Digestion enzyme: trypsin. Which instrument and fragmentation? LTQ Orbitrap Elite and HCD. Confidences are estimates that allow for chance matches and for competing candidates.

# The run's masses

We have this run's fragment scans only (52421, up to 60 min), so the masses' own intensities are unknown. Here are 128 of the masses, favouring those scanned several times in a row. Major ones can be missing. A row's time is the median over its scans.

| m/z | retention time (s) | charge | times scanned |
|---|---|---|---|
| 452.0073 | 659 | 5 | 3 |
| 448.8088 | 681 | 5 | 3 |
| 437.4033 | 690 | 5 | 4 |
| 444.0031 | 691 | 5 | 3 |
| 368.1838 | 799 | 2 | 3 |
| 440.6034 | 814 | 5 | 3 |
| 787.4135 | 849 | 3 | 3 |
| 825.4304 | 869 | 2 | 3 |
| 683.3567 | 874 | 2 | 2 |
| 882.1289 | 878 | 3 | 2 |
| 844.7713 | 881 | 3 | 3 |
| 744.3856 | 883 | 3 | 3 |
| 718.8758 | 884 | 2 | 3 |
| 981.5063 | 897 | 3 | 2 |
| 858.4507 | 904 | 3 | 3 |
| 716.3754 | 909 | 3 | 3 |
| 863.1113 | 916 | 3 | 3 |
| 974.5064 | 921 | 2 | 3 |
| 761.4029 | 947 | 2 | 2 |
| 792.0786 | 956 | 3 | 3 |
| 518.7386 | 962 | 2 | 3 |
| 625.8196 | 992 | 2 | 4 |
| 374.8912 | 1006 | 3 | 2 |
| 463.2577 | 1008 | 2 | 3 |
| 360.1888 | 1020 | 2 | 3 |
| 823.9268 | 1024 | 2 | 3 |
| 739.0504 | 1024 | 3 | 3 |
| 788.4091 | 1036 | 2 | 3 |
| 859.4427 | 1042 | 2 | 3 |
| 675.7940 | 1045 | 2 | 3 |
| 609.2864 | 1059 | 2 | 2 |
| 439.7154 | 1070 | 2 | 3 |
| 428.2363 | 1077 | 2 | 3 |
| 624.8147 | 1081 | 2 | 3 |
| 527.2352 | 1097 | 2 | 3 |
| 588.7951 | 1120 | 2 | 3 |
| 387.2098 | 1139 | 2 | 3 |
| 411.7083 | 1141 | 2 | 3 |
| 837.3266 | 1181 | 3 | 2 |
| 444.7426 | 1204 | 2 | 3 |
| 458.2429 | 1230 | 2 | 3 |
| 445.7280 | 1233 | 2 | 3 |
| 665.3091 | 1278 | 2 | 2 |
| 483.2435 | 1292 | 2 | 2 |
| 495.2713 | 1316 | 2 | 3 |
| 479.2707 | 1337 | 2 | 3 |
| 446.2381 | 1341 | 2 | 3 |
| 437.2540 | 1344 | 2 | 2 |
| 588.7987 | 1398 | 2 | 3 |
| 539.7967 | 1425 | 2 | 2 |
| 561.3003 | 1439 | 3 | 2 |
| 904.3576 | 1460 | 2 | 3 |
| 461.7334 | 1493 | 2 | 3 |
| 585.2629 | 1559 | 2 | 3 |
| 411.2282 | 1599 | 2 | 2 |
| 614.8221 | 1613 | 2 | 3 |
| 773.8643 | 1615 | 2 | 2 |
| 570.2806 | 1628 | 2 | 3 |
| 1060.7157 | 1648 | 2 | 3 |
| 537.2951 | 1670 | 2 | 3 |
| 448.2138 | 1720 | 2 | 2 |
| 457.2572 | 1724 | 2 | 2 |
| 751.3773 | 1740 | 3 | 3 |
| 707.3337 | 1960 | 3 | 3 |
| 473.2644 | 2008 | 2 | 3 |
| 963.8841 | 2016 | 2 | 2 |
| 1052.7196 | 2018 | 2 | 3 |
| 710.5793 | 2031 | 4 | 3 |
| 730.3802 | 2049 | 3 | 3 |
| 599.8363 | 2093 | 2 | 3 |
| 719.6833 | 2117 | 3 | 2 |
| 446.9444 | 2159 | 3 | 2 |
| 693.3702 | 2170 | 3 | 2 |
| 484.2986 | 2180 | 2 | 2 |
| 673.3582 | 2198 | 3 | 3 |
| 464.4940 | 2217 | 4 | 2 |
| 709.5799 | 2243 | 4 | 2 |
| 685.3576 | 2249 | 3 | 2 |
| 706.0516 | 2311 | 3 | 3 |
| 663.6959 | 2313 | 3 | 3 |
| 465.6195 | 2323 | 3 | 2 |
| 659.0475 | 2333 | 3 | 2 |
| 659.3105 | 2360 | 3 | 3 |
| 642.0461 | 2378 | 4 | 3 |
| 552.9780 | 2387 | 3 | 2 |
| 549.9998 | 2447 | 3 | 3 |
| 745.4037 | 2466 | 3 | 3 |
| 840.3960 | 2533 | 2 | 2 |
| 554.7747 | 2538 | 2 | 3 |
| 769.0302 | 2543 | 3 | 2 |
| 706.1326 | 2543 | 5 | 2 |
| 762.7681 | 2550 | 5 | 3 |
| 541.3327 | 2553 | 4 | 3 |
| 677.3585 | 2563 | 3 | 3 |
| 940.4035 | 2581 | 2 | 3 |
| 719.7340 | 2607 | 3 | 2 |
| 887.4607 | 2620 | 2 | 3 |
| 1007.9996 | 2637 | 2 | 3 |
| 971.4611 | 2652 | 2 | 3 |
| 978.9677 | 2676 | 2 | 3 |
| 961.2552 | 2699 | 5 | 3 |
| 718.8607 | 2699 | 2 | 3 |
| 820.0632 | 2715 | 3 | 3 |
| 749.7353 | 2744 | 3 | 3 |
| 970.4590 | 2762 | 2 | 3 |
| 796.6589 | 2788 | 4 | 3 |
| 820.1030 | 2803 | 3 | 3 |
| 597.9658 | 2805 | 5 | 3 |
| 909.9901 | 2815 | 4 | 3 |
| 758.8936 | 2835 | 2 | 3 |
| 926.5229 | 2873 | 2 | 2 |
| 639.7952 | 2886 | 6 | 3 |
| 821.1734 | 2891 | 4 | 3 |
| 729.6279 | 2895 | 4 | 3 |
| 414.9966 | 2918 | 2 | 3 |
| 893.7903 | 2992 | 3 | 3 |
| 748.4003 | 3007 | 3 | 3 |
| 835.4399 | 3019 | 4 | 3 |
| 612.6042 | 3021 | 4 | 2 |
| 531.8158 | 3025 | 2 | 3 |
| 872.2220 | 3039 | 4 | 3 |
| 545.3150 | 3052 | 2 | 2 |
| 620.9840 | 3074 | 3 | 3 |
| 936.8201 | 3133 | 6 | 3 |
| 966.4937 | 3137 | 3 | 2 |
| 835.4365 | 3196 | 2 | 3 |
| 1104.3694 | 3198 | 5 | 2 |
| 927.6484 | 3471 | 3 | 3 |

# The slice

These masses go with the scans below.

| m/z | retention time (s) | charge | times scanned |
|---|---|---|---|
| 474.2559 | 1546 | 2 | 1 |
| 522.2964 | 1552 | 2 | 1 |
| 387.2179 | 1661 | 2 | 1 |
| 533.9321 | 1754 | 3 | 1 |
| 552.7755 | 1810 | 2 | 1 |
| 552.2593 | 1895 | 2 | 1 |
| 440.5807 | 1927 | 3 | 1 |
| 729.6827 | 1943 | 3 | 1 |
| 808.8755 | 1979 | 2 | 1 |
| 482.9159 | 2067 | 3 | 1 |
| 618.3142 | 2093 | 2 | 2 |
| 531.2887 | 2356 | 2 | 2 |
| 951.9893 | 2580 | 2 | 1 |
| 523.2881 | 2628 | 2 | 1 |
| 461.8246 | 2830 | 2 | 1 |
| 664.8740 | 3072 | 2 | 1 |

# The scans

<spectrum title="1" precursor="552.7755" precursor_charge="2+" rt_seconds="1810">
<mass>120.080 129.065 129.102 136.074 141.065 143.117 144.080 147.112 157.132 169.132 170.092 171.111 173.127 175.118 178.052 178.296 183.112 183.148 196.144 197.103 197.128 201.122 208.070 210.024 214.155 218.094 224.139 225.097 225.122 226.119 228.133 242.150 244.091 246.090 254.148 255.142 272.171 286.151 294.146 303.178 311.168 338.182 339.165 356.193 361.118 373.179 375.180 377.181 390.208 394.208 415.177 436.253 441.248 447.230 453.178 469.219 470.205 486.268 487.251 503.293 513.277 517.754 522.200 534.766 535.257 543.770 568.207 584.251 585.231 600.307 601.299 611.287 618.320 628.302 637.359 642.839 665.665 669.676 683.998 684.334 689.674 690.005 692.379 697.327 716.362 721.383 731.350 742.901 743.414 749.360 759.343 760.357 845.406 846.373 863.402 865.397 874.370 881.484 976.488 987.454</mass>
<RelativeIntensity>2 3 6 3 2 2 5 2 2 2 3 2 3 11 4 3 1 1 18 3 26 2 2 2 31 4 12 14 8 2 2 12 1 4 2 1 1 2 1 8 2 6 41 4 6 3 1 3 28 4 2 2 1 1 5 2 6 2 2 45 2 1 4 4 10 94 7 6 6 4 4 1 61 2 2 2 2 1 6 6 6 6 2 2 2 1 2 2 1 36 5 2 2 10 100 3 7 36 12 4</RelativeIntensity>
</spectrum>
What it could be:
* QLNMDLSQR [almost certain]
Fragment annotation: {"y_7": 863.402, "prec-H2O++": 543.770, "y_5": 618.320, "y_4": 503.293, "b_3-NH3": 339.165, "y_6": 749.360, "a_2": 214.155, "y_3": 390.208, "y_8": 976.488, "b_2-H2O": 224.139, "b_2": 242.150, "y_1": 175.118, "y_7-NH3": 846.373, "y_2": 303.178, "b_2-NH3": 225.122, "b_5-NH3": 585.231, "b_5-H2O": 584.251, "b_3-H2O": 338.182, "int(NMD)": 361.118, "b_4-NH3": 470.205, "int(NM-CO)": 218.094, "int(NM)": 246.090, "y_5-NH3": 601.299, "y_5-H2O": 600.307, "b_3": 356.193, "y_3-NH3": 373.179, "int(LS-CO)": 173.127, "y_6-H2O": 731.350, "y_2-NH3": 286.151, "b_4-H2O": 469.219, "int(LN)": 228.133, "y_4-NH3": 486.268, "int(LS)": 201.122, "b_6-H2O": 697.327, "y_6++": 375.180, "int(LS-H2O)": 183.112}

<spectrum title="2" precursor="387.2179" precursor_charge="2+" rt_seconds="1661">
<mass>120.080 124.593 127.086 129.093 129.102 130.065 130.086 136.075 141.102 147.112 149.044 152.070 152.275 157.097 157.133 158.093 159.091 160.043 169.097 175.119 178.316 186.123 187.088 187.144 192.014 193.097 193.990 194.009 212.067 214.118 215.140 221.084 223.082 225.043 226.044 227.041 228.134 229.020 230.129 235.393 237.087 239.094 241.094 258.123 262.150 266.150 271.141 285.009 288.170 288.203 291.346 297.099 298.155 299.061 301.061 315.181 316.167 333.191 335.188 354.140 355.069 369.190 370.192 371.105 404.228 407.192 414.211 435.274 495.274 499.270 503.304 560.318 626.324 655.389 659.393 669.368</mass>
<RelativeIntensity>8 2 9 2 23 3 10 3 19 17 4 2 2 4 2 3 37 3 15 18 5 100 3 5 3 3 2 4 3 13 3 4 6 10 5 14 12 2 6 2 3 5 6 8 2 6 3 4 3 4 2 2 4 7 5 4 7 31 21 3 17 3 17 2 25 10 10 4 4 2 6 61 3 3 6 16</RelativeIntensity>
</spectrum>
What it could be:
* NVGVAWK [almost certain]
Fragment annotation: {"a_2": 186.123, "y_5": 560.318, "imm W": 159.091, "y_2": 333.191, "y_3": 404.228, "y_1-H2O": 129.102, "y_1": 147.112, "b_2": 214.118, "int(GVA)": 228.134, "y_1-NH3": 130.086, "int(GVAW)": 414.211, "int(AW)": 258.123, "y_2-NH3": 316.167, "int(AW-CO)": 230.129, "int(VG)": 157.097, "y_2-H2O": 315.181, "b_3": 271.141}

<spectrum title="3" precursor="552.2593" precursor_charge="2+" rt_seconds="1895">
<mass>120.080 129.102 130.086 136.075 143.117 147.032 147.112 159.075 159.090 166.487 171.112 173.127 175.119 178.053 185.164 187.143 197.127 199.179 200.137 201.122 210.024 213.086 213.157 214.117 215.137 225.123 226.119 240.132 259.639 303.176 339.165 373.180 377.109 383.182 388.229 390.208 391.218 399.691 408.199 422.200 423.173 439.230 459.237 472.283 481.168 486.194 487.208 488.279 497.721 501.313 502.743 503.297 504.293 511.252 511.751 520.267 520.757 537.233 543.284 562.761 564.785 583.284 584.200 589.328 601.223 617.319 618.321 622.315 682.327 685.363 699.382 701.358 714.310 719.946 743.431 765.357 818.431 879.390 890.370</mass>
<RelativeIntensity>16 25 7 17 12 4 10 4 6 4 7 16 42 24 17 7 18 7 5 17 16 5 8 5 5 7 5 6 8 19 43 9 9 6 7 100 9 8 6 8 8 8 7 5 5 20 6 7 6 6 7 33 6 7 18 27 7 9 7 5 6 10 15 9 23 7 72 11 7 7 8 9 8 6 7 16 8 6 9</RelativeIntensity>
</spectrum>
Compared with scan 1, this peptide measures about 1.03 Da lighter. Recurring here: scan 1's y_1, y_2, y_3, y_4 and y_5.
What it could be:
* (-17.03)-QLNM(+15.99)DLSQR [almost certain]
Fragment annotation: {"y_3": 390.208, "y_5": 618.321, "b_3": 339.165, "y_1": 175.119, "y_4": 503.297, "b_5": 601.223, "b_4": 486.194, "y_2": 303.176, "a_2": 197.127, "int(LS)": 201.122, "y_6": 765.357, "int(LS-CO)": 173.127, "b_5-NH3": 584.200, "y_6-CH4SO": 701.358, "int(NM(+15.99)D)": 377.109, "y_3-NH3": 373.180, "b_5-CH4SO": 537.233, "b_4-CH4SO": 422.200, "b_6": 714.310, "b_2": 225.123, "y_6++": 383.182, "y_7": 879.390}

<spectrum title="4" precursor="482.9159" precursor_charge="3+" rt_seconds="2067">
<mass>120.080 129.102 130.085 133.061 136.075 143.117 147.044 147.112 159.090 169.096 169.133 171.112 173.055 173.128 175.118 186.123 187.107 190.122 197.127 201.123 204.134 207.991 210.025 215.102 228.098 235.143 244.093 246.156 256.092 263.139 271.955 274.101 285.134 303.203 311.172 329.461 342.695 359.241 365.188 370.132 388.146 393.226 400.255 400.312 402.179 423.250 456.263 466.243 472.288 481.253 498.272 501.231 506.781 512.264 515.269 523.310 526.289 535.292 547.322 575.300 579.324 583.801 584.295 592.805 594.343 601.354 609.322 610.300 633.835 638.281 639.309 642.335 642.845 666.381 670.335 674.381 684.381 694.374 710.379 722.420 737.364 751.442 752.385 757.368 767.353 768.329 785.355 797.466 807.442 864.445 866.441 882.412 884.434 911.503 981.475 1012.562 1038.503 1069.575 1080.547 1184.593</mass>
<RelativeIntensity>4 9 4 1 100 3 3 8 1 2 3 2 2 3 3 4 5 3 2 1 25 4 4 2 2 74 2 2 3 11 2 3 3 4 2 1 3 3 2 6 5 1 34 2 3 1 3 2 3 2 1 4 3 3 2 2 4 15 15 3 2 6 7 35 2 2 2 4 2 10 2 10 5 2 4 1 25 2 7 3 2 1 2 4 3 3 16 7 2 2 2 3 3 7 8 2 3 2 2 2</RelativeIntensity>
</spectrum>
What it could be:
* YVDGTNIHFPVGK [almost certain]
Fragment annotation: {"imm Y": 136.075, "a_2": 235.143, "y_11++": 592.805, "y_4": 400.255, "y_2": 204.134, "y_6": 684.381, "y_5": 547.322, "y_10++": 535.292, "b_2": 263.139, "y_12++": 642.335, "y_1-H2O": 129.102, "y_1": 147.112, "y_7": 797.466, "y_8": 911.503, "y_11-NH3++": 584.295, "y_11-H2O++": 583.801, "y_2-NH3": 187.107, "int(DGTN)": 388.146, "y_3": 303.203, "imm F": 120.080, "y_2-H2O": 186.123, "y_10-H2O++": 526.289, "y_1-NH3": 130.085, "int(HF)": 285.134, "y_8++": 456.263, "int(DGT-H2O)": 256.092, "int(PV-CO)": 169.133, "y_9++": 506.781, "int(DGT)": 274.101, "int(NIHF)": 512.264, "b_8-H2O": 882.412, "y_6++": 342.695, "y_10": 1069.575, "int(VD)": 215.102, "int(HFPV)": 481.253, "int(PV)": 197.127, "y_11": 1184.593, "int(DG)": 173.055, "y_9": 1012.562, "int(TNIH)": 466.243, "y_9-NH3++": 498.272}

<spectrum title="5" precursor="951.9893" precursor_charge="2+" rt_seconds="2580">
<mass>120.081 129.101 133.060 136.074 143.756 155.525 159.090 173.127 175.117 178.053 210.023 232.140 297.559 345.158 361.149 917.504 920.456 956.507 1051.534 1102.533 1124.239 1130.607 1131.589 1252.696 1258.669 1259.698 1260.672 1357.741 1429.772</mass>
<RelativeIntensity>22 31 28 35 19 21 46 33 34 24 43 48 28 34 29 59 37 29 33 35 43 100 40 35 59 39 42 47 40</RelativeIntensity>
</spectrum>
What it could be:
* C(+57.02)ALEAVQGGVGSSLILDGR via the M+1 peak [about even]
* C(+57.02)ALEAVQGGVGSSLIIDGR via the M+1 peak [about even]
Leucine and isoleucine cannot be told apart here.
Fragment annotation for the leading candidate: {"y_12": 1130.607, "y_13": 1258.669, "y_9": 917.504, "y_2": 232.140, "y_14": 1357.741, "b_3": 345.158, "y_1": 175.117}

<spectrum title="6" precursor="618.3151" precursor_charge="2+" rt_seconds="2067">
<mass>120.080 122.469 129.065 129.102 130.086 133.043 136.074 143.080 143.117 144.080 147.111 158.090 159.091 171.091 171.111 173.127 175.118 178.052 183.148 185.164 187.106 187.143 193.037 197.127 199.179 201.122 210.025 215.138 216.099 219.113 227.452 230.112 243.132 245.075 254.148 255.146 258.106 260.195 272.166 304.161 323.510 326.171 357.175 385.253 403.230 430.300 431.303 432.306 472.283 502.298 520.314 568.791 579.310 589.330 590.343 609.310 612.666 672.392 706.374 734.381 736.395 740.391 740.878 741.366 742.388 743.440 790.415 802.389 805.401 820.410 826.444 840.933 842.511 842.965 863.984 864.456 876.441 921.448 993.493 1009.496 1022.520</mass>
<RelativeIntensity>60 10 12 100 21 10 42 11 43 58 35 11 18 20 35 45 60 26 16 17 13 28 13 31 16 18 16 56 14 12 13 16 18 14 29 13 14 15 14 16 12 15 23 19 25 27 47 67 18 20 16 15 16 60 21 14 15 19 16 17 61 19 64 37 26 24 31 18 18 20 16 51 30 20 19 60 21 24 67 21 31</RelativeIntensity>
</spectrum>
What it could be:
* EIEQFSVVER [almost certain]
Fragment annotation: {"y_8": 993.493, "y_6": 736.395, "imm F": 120.080, "y_7": 864.456, "y_1": 175.118, "y_5": 589.330, "a_2": 215.138, "y_3": 403.230, "y_4": 502.298, "b_2": 243.132, "y_2": 304.161, "prec-H2O++": 609.310, "y_1-NH3": 158.090}

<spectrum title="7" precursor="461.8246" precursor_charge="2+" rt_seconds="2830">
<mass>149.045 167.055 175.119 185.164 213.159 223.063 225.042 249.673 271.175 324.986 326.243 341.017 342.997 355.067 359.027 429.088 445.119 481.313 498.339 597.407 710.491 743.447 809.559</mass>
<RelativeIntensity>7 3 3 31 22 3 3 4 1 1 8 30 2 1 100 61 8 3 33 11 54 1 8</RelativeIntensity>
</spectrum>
What it could be:
* IVLVPILR [almost certain]
Fragment annotation: {"y_6": 710.491, "y_4": 498.339, "a_2": 185.164, "b_2": 213.159, "y_5": 597.407, "b_3": 326.243, "y_7": 809.559, "y_4++": 249.673, "y_4-NH3": 481.313, "y_1": 175.119, "y_2-NH3": 271.175}

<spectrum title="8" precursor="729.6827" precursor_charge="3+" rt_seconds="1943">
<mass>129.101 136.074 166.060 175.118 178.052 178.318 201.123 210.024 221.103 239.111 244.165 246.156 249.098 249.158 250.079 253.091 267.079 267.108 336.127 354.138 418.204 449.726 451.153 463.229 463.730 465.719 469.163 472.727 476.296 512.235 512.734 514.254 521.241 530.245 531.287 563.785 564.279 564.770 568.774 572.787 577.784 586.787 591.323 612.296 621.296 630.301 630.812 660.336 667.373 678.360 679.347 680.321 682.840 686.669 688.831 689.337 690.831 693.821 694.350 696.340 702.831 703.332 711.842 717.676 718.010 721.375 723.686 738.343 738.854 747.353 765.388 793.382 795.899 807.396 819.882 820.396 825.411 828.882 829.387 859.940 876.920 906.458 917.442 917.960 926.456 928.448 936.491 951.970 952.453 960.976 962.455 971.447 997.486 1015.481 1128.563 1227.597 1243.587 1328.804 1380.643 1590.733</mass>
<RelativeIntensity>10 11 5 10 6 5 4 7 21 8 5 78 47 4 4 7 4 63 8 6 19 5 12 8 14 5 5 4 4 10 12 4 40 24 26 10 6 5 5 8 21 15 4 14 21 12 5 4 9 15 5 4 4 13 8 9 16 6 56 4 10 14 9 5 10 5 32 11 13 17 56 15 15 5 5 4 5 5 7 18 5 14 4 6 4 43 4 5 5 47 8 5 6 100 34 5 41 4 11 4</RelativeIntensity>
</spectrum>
What it could be:
* EHSDKPLHDISYAYLGDAR [almost certain]
Fragment annotation: {"y_9": 1015.481, "y_2": 246.156, "b_2": 267.108, "y_6": 694.350, "y_7": 765.388, "b_2-H2O": 249.098, "y_17++": 960.976, "y_8": 928.448, "y_11": 1243.587, "b_9-H2O++": 521.241, "y_10": 1128.563, "prec-H2O+++": 723.686, "y_5": 531.287, "b_9++": 530.245, "b_11-H2O++": 621.296, "b_10-H2O++": 577.784, "y_4": 418.204, "y_15++": 859.940, "b_13++": 747.353, "y_12++": 690.831, "y_14++": 795.899, "b_10++": 586.787, "b_12-H2O++ iso1": 703.332, "b_8-H2O++": 463.730, "y_18+++": 686.669, "b_4-H2O": 451.153, "b_11++": 630.301, "imm Y": 136.074, "b_13-H2O++": 738.343, "y_12": 1380.643, "b_12-H2O++": 702.831, "y_1": 175.118, "b_12++": 711.842, "b_3-H2O": 336.127, "b_17-H2O++": 962.455, "a_2": 239.111, "int(PLHD)": 463.229, "int(HD)": 253.091, "b_14++ iso1": 829.387, "b_3": 354.138, "b_4": 469.163, "b_17++": 971.447, "y_17-NH3++": 952.453, "b_14++": 828.882, "y_17-H2O++": 951.970, "b_15-NH3++": 876.920, "b_7": 807.396, "b_14-H2O++": 819.882, "int(IS)": 201.123, "b_8++": 472.727, "b_8-H2O": 926.456, "y_16++": 917.442, "int(KPLH)": 476.296, "y_5-NH3": 514.254}

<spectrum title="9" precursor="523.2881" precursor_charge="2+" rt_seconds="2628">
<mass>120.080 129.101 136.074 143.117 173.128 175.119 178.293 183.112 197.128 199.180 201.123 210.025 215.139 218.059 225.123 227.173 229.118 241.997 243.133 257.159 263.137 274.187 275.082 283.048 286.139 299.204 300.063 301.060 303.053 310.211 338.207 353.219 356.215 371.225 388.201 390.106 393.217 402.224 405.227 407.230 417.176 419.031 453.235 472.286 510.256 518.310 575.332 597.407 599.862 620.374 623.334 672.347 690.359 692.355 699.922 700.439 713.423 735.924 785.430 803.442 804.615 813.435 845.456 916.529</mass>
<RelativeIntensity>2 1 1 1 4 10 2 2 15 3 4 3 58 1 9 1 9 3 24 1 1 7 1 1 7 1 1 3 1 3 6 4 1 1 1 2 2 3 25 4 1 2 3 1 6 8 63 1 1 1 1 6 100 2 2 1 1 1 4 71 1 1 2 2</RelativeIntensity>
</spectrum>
What it could be:
* ELLDGLMVR [almost certain]
Fragment annotation: {"y_6": 690.359, "y_7": 803.442, "y_5": 575.332, "a_2": 215.139, "y_3": 405.227, "b_2": 243.133, "y_1": 175.119, "b_2-H2O": 225.123, "int(LD)": 229.118, "y_4": 518.310, "y_2": 274.187, "int(LDG)": 286.139, "b_5-H2O": 510.256, "b_3-H2O": 338.207, "y_6-H2O": 672.347, "int(LD-CO)": 201.123, "y_7-H2O": 785.430, "b_4-H2O": 453.235, "int(LL-CO)": 199.180, "y_7++": 402.224, "y_8": 916.529, "y_7-H2O++": 393.217, "b_6-H2O": 623.334, "int(LL)": 227.173, "y_2-NH3": 257.159, "int(DGLM)": 417.176, "b_3": 356.215, "y_3-NH3": 388.201}

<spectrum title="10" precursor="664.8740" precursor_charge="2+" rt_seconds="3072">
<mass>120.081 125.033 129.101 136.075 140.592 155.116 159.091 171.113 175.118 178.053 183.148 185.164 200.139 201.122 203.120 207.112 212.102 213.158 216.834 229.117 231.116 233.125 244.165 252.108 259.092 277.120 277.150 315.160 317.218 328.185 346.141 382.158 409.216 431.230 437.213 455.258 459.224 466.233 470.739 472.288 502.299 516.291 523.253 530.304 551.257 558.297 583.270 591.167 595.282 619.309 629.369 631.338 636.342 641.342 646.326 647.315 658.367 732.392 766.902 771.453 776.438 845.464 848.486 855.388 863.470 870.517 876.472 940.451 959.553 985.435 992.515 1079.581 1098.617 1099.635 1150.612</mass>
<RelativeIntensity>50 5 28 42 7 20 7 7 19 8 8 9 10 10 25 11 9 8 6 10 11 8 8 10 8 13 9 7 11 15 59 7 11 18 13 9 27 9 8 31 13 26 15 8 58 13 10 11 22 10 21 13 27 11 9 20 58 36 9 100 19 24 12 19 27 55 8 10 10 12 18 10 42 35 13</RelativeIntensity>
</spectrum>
What it could be:
* VMDLVIWPTVR [almost certain]
Fragment annotation: {"y_6": 771.453, "b_3": 346.141, "y_5": 658.367, "y_7": 870.517, "y_9": 1098.617, "y_4": 472.288, "b_4": 459.224, "a_2": 203.120, "y_1": 175.118, "a_4": 431.230, "int(DLV)": 328.185, "b_5": 558.297, "b_2": 231.116, "y_5-NH3": 641.342, "y_4-NH3": 455.258, "imm W": 159.091}
Probably mixed in: THNLEPYFESFINNLR [z=3] - b_5 595.282, y_5 629.369, y_6 776.438, y_7 863.470, y_8 992.515

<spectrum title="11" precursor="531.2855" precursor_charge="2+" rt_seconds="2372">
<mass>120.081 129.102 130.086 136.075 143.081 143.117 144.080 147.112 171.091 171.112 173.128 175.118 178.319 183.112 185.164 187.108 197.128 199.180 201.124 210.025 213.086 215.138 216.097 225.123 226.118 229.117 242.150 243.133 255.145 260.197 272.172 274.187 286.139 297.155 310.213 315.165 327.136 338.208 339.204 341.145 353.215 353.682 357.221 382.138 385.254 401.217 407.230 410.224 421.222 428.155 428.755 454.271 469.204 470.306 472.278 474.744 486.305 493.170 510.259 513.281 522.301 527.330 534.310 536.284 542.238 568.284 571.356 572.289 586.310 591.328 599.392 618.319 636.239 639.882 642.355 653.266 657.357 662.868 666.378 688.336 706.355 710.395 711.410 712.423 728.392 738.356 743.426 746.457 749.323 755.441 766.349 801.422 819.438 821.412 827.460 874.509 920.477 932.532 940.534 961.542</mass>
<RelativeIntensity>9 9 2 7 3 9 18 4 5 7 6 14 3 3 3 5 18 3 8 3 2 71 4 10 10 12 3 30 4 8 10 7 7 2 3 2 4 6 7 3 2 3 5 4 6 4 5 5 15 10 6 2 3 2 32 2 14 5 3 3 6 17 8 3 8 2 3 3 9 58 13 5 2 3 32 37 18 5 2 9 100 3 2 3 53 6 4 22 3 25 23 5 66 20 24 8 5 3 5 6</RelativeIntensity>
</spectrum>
Against scan 9, this peptide measures about 15.99 Da heavier. Shared peaks include that scan's b_2, y_1 and y_2. Shifted by that mass: scan 9's y_3 to 421.222, y_4 to 534.310, y_5 to 591.328, y_6 to 706.355, y_7 to 819.438.
What it could be:
* ELLDGLM(+15.99)VR [almost certain]
Fragment annotation: {"y_6": 706.355, "a_2": 215.138, "y_7": 819.438, "y_5": 591.328, "y_6-CH4SO": 642.355, "b_2": 243.133, "y_7-CH4SO": 755.441, "y_5-CH4SO": 527.330, "y_3": 421.222, "y_1": 175.118, "b_2-H2O": 225.123, "y_6-H2O": 688.336, "y_4": 534.310, "int(LDG)": 286.139, "y_2": 274.187, "b_3-H2O": 338.208, "y_7++": 410.224, "y_3-CH4SO": 357.221, "y_7-H2O": 801.422, "y_7-H2O++": 401.217, "b_5-H2O": 510.259, "y_6++": 353.682, "y_8": 932.532, "y_4-CH4SO": 470.306}

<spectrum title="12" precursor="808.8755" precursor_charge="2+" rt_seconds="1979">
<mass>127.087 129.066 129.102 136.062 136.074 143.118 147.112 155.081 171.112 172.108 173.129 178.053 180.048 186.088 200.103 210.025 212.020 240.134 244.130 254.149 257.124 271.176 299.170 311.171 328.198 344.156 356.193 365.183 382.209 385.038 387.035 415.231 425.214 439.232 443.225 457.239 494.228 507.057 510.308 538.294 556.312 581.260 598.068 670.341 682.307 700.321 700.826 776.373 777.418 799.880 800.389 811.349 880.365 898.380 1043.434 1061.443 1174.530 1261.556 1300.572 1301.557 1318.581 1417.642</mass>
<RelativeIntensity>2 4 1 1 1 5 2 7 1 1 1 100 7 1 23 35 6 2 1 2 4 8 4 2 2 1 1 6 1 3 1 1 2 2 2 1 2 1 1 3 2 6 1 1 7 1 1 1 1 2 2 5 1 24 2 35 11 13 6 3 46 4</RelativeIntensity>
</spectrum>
What it could be:
* GAAVGSLYSETSESMK [almost certain]
Fragment annotation: {"y_12": 1318.581, "y_9": 1061.443, "y_8": 898.380, "b_3": 200.103, "y_11": 1261.556, "y_10": 1174.530, "a_4": 271.176, "y_6": 682.307, "y_3": 365.183, "y_5": 581.260, "y_12-H2O": 1300.572, "int(AV-CO)": 143.118, "y_7": 811.349, "b_4": 299.170, "y_13": 1417.642, "b_2": 129.066, "b_7-H2O": 538.294, "y_12-NH3": 1301.557, "y_9-H2O": 1043.434, "y_4": 494.228, "b_6-H2O": 425.214, "prec-H2O++ iso1": 800.389, "b_6": 443.225, "prec-H2O++": 799.880, "a_5": 328.198, "y_1": 147.112, "b_7": 556.312, "y_8-H2O": 880.365, "int(AV)": 171.112, "a_6": 415.231, "y_1-H2O": 129.102, "b_5": 356.193, "y_13-H2O++ iso1": 700.826, "a_3": 172.108, "int(VGS)": 244.130, "y_13-H2O++": 700.321, "imm Y": 136.074}

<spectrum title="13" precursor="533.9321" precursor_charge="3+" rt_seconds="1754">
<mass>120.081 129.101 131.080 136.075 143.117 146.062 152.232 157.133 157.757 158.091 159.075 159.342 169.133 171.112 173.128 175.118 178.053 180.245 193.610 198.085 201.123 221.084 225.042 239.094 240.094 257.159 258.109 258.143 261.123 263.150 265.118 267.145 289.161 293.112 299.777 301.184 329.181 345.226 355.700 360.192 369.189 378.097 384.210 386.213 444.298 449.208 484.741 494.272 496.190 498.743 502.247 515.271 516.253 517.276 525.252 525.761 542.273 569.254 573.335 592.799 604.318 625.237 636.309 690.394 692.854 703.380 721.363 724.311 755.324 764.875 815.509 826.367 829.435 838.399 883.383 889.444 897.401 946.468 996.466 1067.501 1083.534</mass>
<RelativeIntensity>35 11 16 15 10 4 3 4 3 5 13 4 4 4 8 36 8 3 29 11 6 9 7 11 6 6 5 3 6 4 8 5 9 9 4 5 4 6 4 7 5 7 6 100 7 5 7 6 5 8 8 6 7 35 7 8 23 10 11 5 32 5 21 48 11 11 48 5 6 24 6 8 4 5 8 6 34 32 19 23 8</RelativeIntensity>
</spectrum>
What it could be:
* ASGLSTHGGEVAFPGGR [almost certain]
Fragment annotation: {"y_4": 386.213, "y_15++": 721.363, "y_1": 175.118, "imm F": 120.081, "b_10": 897.401, "y_10": 946.468, "y_6": 604.318, "y_4++": 193.610, "y_16++": 764.875, "y_11++": 542.273, "b_12": 1067.501, "y_13++": 636.309, "b_11": 996.466, "a_2": 131.080, "b_2": 159.075, "b_3-H2O": 198.085, "y_7": 703.380, "y_14++": 692.854, "int(GL-CO)": 143.117, "y_3": 289.161, "y_11": 1083.534, "b_11++": 498.743, "int(LS-CO)": 173.128, "b_12-H2O++": 525.252, "y_5-NH3": 516.253, "y_9": 889.444, "int(LS)": 201.123, "y_5++": 267.145, "y_12++": 592.799, "y_1-NH3": 158.091, "a_4": 301.184, "y_4-NH3": 369.189, "b_10++": 449.208, "b_4": 329.181, "int(GL)": 171.112, "int(SGL)": 258.143}

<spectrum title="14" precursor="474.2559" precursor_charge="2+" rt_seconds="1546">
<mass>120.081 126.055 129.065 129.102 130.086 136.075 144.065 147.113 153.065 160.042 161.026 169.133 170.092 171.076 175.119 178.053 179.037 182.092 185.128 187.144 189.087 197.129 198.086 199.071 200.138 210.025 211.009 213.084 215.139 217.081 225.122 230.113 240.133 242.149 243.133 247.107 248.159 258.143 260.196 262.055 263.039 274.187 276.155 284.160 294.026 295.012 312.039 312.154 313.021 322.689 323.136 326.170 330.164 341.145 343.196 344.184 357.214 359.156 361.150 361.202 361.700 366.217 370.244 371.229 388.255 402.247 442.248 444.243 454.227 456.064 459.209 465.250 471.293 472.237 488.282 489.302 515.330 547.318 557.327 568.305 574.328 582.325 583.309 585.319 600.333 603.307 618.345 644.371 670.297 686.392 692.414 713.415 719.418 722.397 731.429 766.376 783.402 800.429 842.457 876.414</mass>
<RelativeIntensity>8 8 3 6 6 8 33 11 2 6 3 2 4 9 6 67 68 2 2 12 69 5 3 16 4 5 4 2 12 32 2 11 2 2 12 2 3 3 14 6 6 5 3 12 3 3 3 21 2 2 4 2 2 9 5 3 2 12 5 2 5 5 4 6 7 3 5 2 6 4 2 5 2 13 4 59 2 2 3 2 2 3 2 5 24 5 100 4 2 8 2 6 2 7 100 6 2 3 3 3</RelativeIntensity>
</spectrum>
What it could be:
* DTLETQIK [almost certain]
Fragment annotation: {"y_5": 618.345, "y_6": 731.429, "a_2": 189.087, "y_4": 489.302, "b_2": 217.081, "y_5-H2O": 600.333, "b_3-H2O": 312.154, "b_2-H2O": 199.071, "y_2": 260.196, "int(LETQ)": 472.237, "int(TL)": 215.139, "int(LE)": 243.133, "int(TL-CO)": 187.144, "int(ETQ)": 359.156, "y_1": 147.113, "int(TQ)": 230.113, "int(ETQ-H2O)": 341.145, "y_3": 388.255, "y_6-H2O": 713.415, "y_1-H2O": 129.102, "y_3-NH3": 371.229, "y_1-NH3": 130.086, "prec-H2O++": 465.250, "int(TQI)": 343.196, "int(TL-H2O)": 197.129, "y_6++": 366.217, "y_3-H2O": 370.244, "b_4": 459.209, "int(LE-H2O)": 225.122, "b_6-H2O": 670.297, "b_3": 330.164, "y_4-H2O": 471.293, "y_6-H2O++": 357.214, "int(QI)": 242.149}

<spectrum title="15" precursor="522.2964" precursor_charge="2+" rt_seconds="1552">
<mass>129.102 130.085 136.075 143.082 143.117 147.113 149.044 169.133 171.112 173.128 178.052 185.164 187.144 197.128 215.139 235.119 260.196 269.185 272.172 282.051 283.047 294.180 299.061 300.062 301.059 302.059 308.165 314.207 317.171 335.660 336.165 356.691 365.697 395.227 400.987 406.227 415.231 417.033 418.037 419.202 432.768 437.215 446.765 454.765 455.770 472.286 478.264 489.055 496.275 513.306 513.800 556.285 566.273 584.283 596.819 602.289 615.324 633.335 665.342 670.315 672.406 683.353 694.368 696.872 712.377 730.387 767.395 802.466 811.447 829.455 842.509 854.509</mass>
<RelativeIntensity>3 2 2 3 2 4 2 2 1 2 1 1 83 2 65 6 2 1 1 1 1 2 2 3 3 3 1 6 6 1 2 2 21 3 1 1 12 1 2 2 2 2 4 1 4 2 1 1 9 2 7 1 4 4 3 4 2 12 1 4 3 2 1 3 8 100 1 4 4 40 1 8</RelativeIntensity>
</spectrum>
What it could be:
* TIVPHTTFK [almost certain]
Fragment annotation: {"y_6": 730.387, "a_2": 187.144, "b_2": 215.139, "y_7": 829.455, "y_6++": 365.697, "y_5": 633.335, "y_7++": 415.231, "y_4": 496.275, "y_6-H2O": 712.377, "b_3": 314.207, "int(PH)": 235.119, "y_5++": 317.171, "int(PHTTF)": 584.283, "y_1": 147.113, "y_7-H2O": 811.447, "y_1-H2O": 129.102, "y_3": 395.227, "y_5-H2O": 615.324, "int(PHT)": 336.165, "b_2-H2O": 197.128, "int(PHTT)": 437.215, "y_6-H2O++": 356.691, "y_1-NH3": 130.085, "y_2": 294.180, "y_4-H2O": 478.264, "y_7-H2O++": 406.227, "y_5-H2O++": 308.165}

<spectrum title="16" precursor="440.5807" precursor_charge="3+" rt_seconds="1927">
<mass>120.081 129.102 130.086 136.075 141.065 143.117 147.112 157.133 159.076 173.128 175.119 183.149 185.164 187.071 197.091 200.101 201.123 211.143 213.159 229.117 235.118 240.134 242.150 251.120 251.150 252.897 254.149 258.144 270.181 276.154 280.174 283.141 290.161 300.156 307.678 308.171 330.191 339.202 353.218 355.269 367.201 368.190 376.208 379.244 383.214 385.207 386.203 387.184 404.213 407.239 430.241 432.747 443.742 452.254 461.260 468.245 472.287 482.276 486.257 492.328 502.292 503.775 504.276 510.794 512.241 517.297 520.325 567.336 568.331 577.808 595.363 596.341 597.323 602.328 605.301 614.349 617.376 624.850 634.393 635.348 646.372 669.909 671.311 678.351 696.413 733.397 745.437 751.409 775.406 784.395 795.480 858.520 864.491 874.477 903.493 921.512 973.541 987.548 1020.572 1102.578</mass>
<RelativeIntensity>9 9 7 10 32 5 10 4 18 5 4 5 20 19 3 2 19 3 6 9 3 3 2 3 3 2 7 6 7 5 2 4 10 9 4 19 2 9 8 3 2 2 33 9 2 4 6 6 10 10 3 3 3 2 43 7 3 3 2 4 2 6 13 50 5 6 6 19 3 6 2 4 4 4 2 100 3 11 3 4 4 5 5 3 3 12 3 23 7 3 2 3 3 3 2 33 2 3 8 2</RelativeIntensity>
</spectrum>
What it could be:
* ADLVGLHPIQEK [almost certain]
Fragment annotation: {"y_5": 614.349, "y_9++": 510.794, "y_8++": 461.260, "y_8": 921.512, "y_6++": 376.208, "y_6": 751.409, "int(LV-CO)": 185.164, "int(GLH)": 308.171, "y_10++": 567.336, "int(DL-CO)": 201.123, "b_2": 187.071, "a_2": 159.076, "y_6-H2O": 733.397, "y_11++": 624.850, "int(VGLH)": 407.239, "y_3": 404.213, "y_1": 147.112, "int(PIQ)": 339.202, "int(DL)": 229.117, "y_1-H2O": 129.102, "b_3": 300.156, "y_9": 1020.572, "int(LVG)": 270.181, "int(PIQE)": 468.245, "y_1-NH3": 130.086, "y_3-NH3": 387.184, "y_2-H2O": 258.144, "y_3-H2O": 386.203, "int(LV)": 213.159, "y_4": 517.297, "y_2": 276.154, "int(PI-CO)": 183.149, "y_5-H2O": 596.341, "y_5++": 307.678, "int(DLVG)": 385.207, "y_5-NH3": 597.323, "int(LH)": 251.150, "y_7": 864.491, "int(HP)": 235.118, "int(PI)": 211.143, "y_7++": 432.747, "y_6-H2O++": 367.201, "int(IQ)": 242.150, "y_8-H2O++": 452.254}

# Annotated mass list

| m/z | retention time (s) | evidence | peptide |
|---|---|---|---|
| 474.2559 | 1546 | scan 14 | DTLETQIK |
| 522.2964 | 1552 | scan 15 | TIVPHTTFK |
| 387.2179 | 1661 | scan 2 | NVGVAWK |
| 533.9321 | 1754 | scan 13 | ASGLSTHGGEVAFPGGR |
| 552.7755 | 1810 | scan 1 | QLNMDLSQR |
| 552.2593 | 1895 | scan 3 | (-17.03)-QLNM(+15.99)DLSQR |
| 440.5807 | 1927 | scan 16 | ADLVGLHPIQEK |
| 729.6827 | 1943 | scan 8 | EHSDKPLHDISYAYLGDAR |
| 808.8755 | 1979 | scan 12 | GAAVGSLYSETSESMK |
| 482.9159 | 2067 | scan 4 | YVDGTNIHFPVGK |
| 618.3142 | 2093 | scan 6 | EIEQFSVVER |
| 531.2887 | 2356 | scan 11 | ELLDGLM(+15.99)VR |
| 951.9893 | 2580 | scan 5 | C(+57.02)ALEAVQGGVGSSLILDGR via the M+1 peak (I or L uncertain) |
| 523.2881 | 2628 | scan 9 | ELLDGLMVR |
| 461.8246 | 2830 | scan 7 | IVLVPILR |
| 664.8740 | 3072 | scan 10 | VMDLVIWPTVR |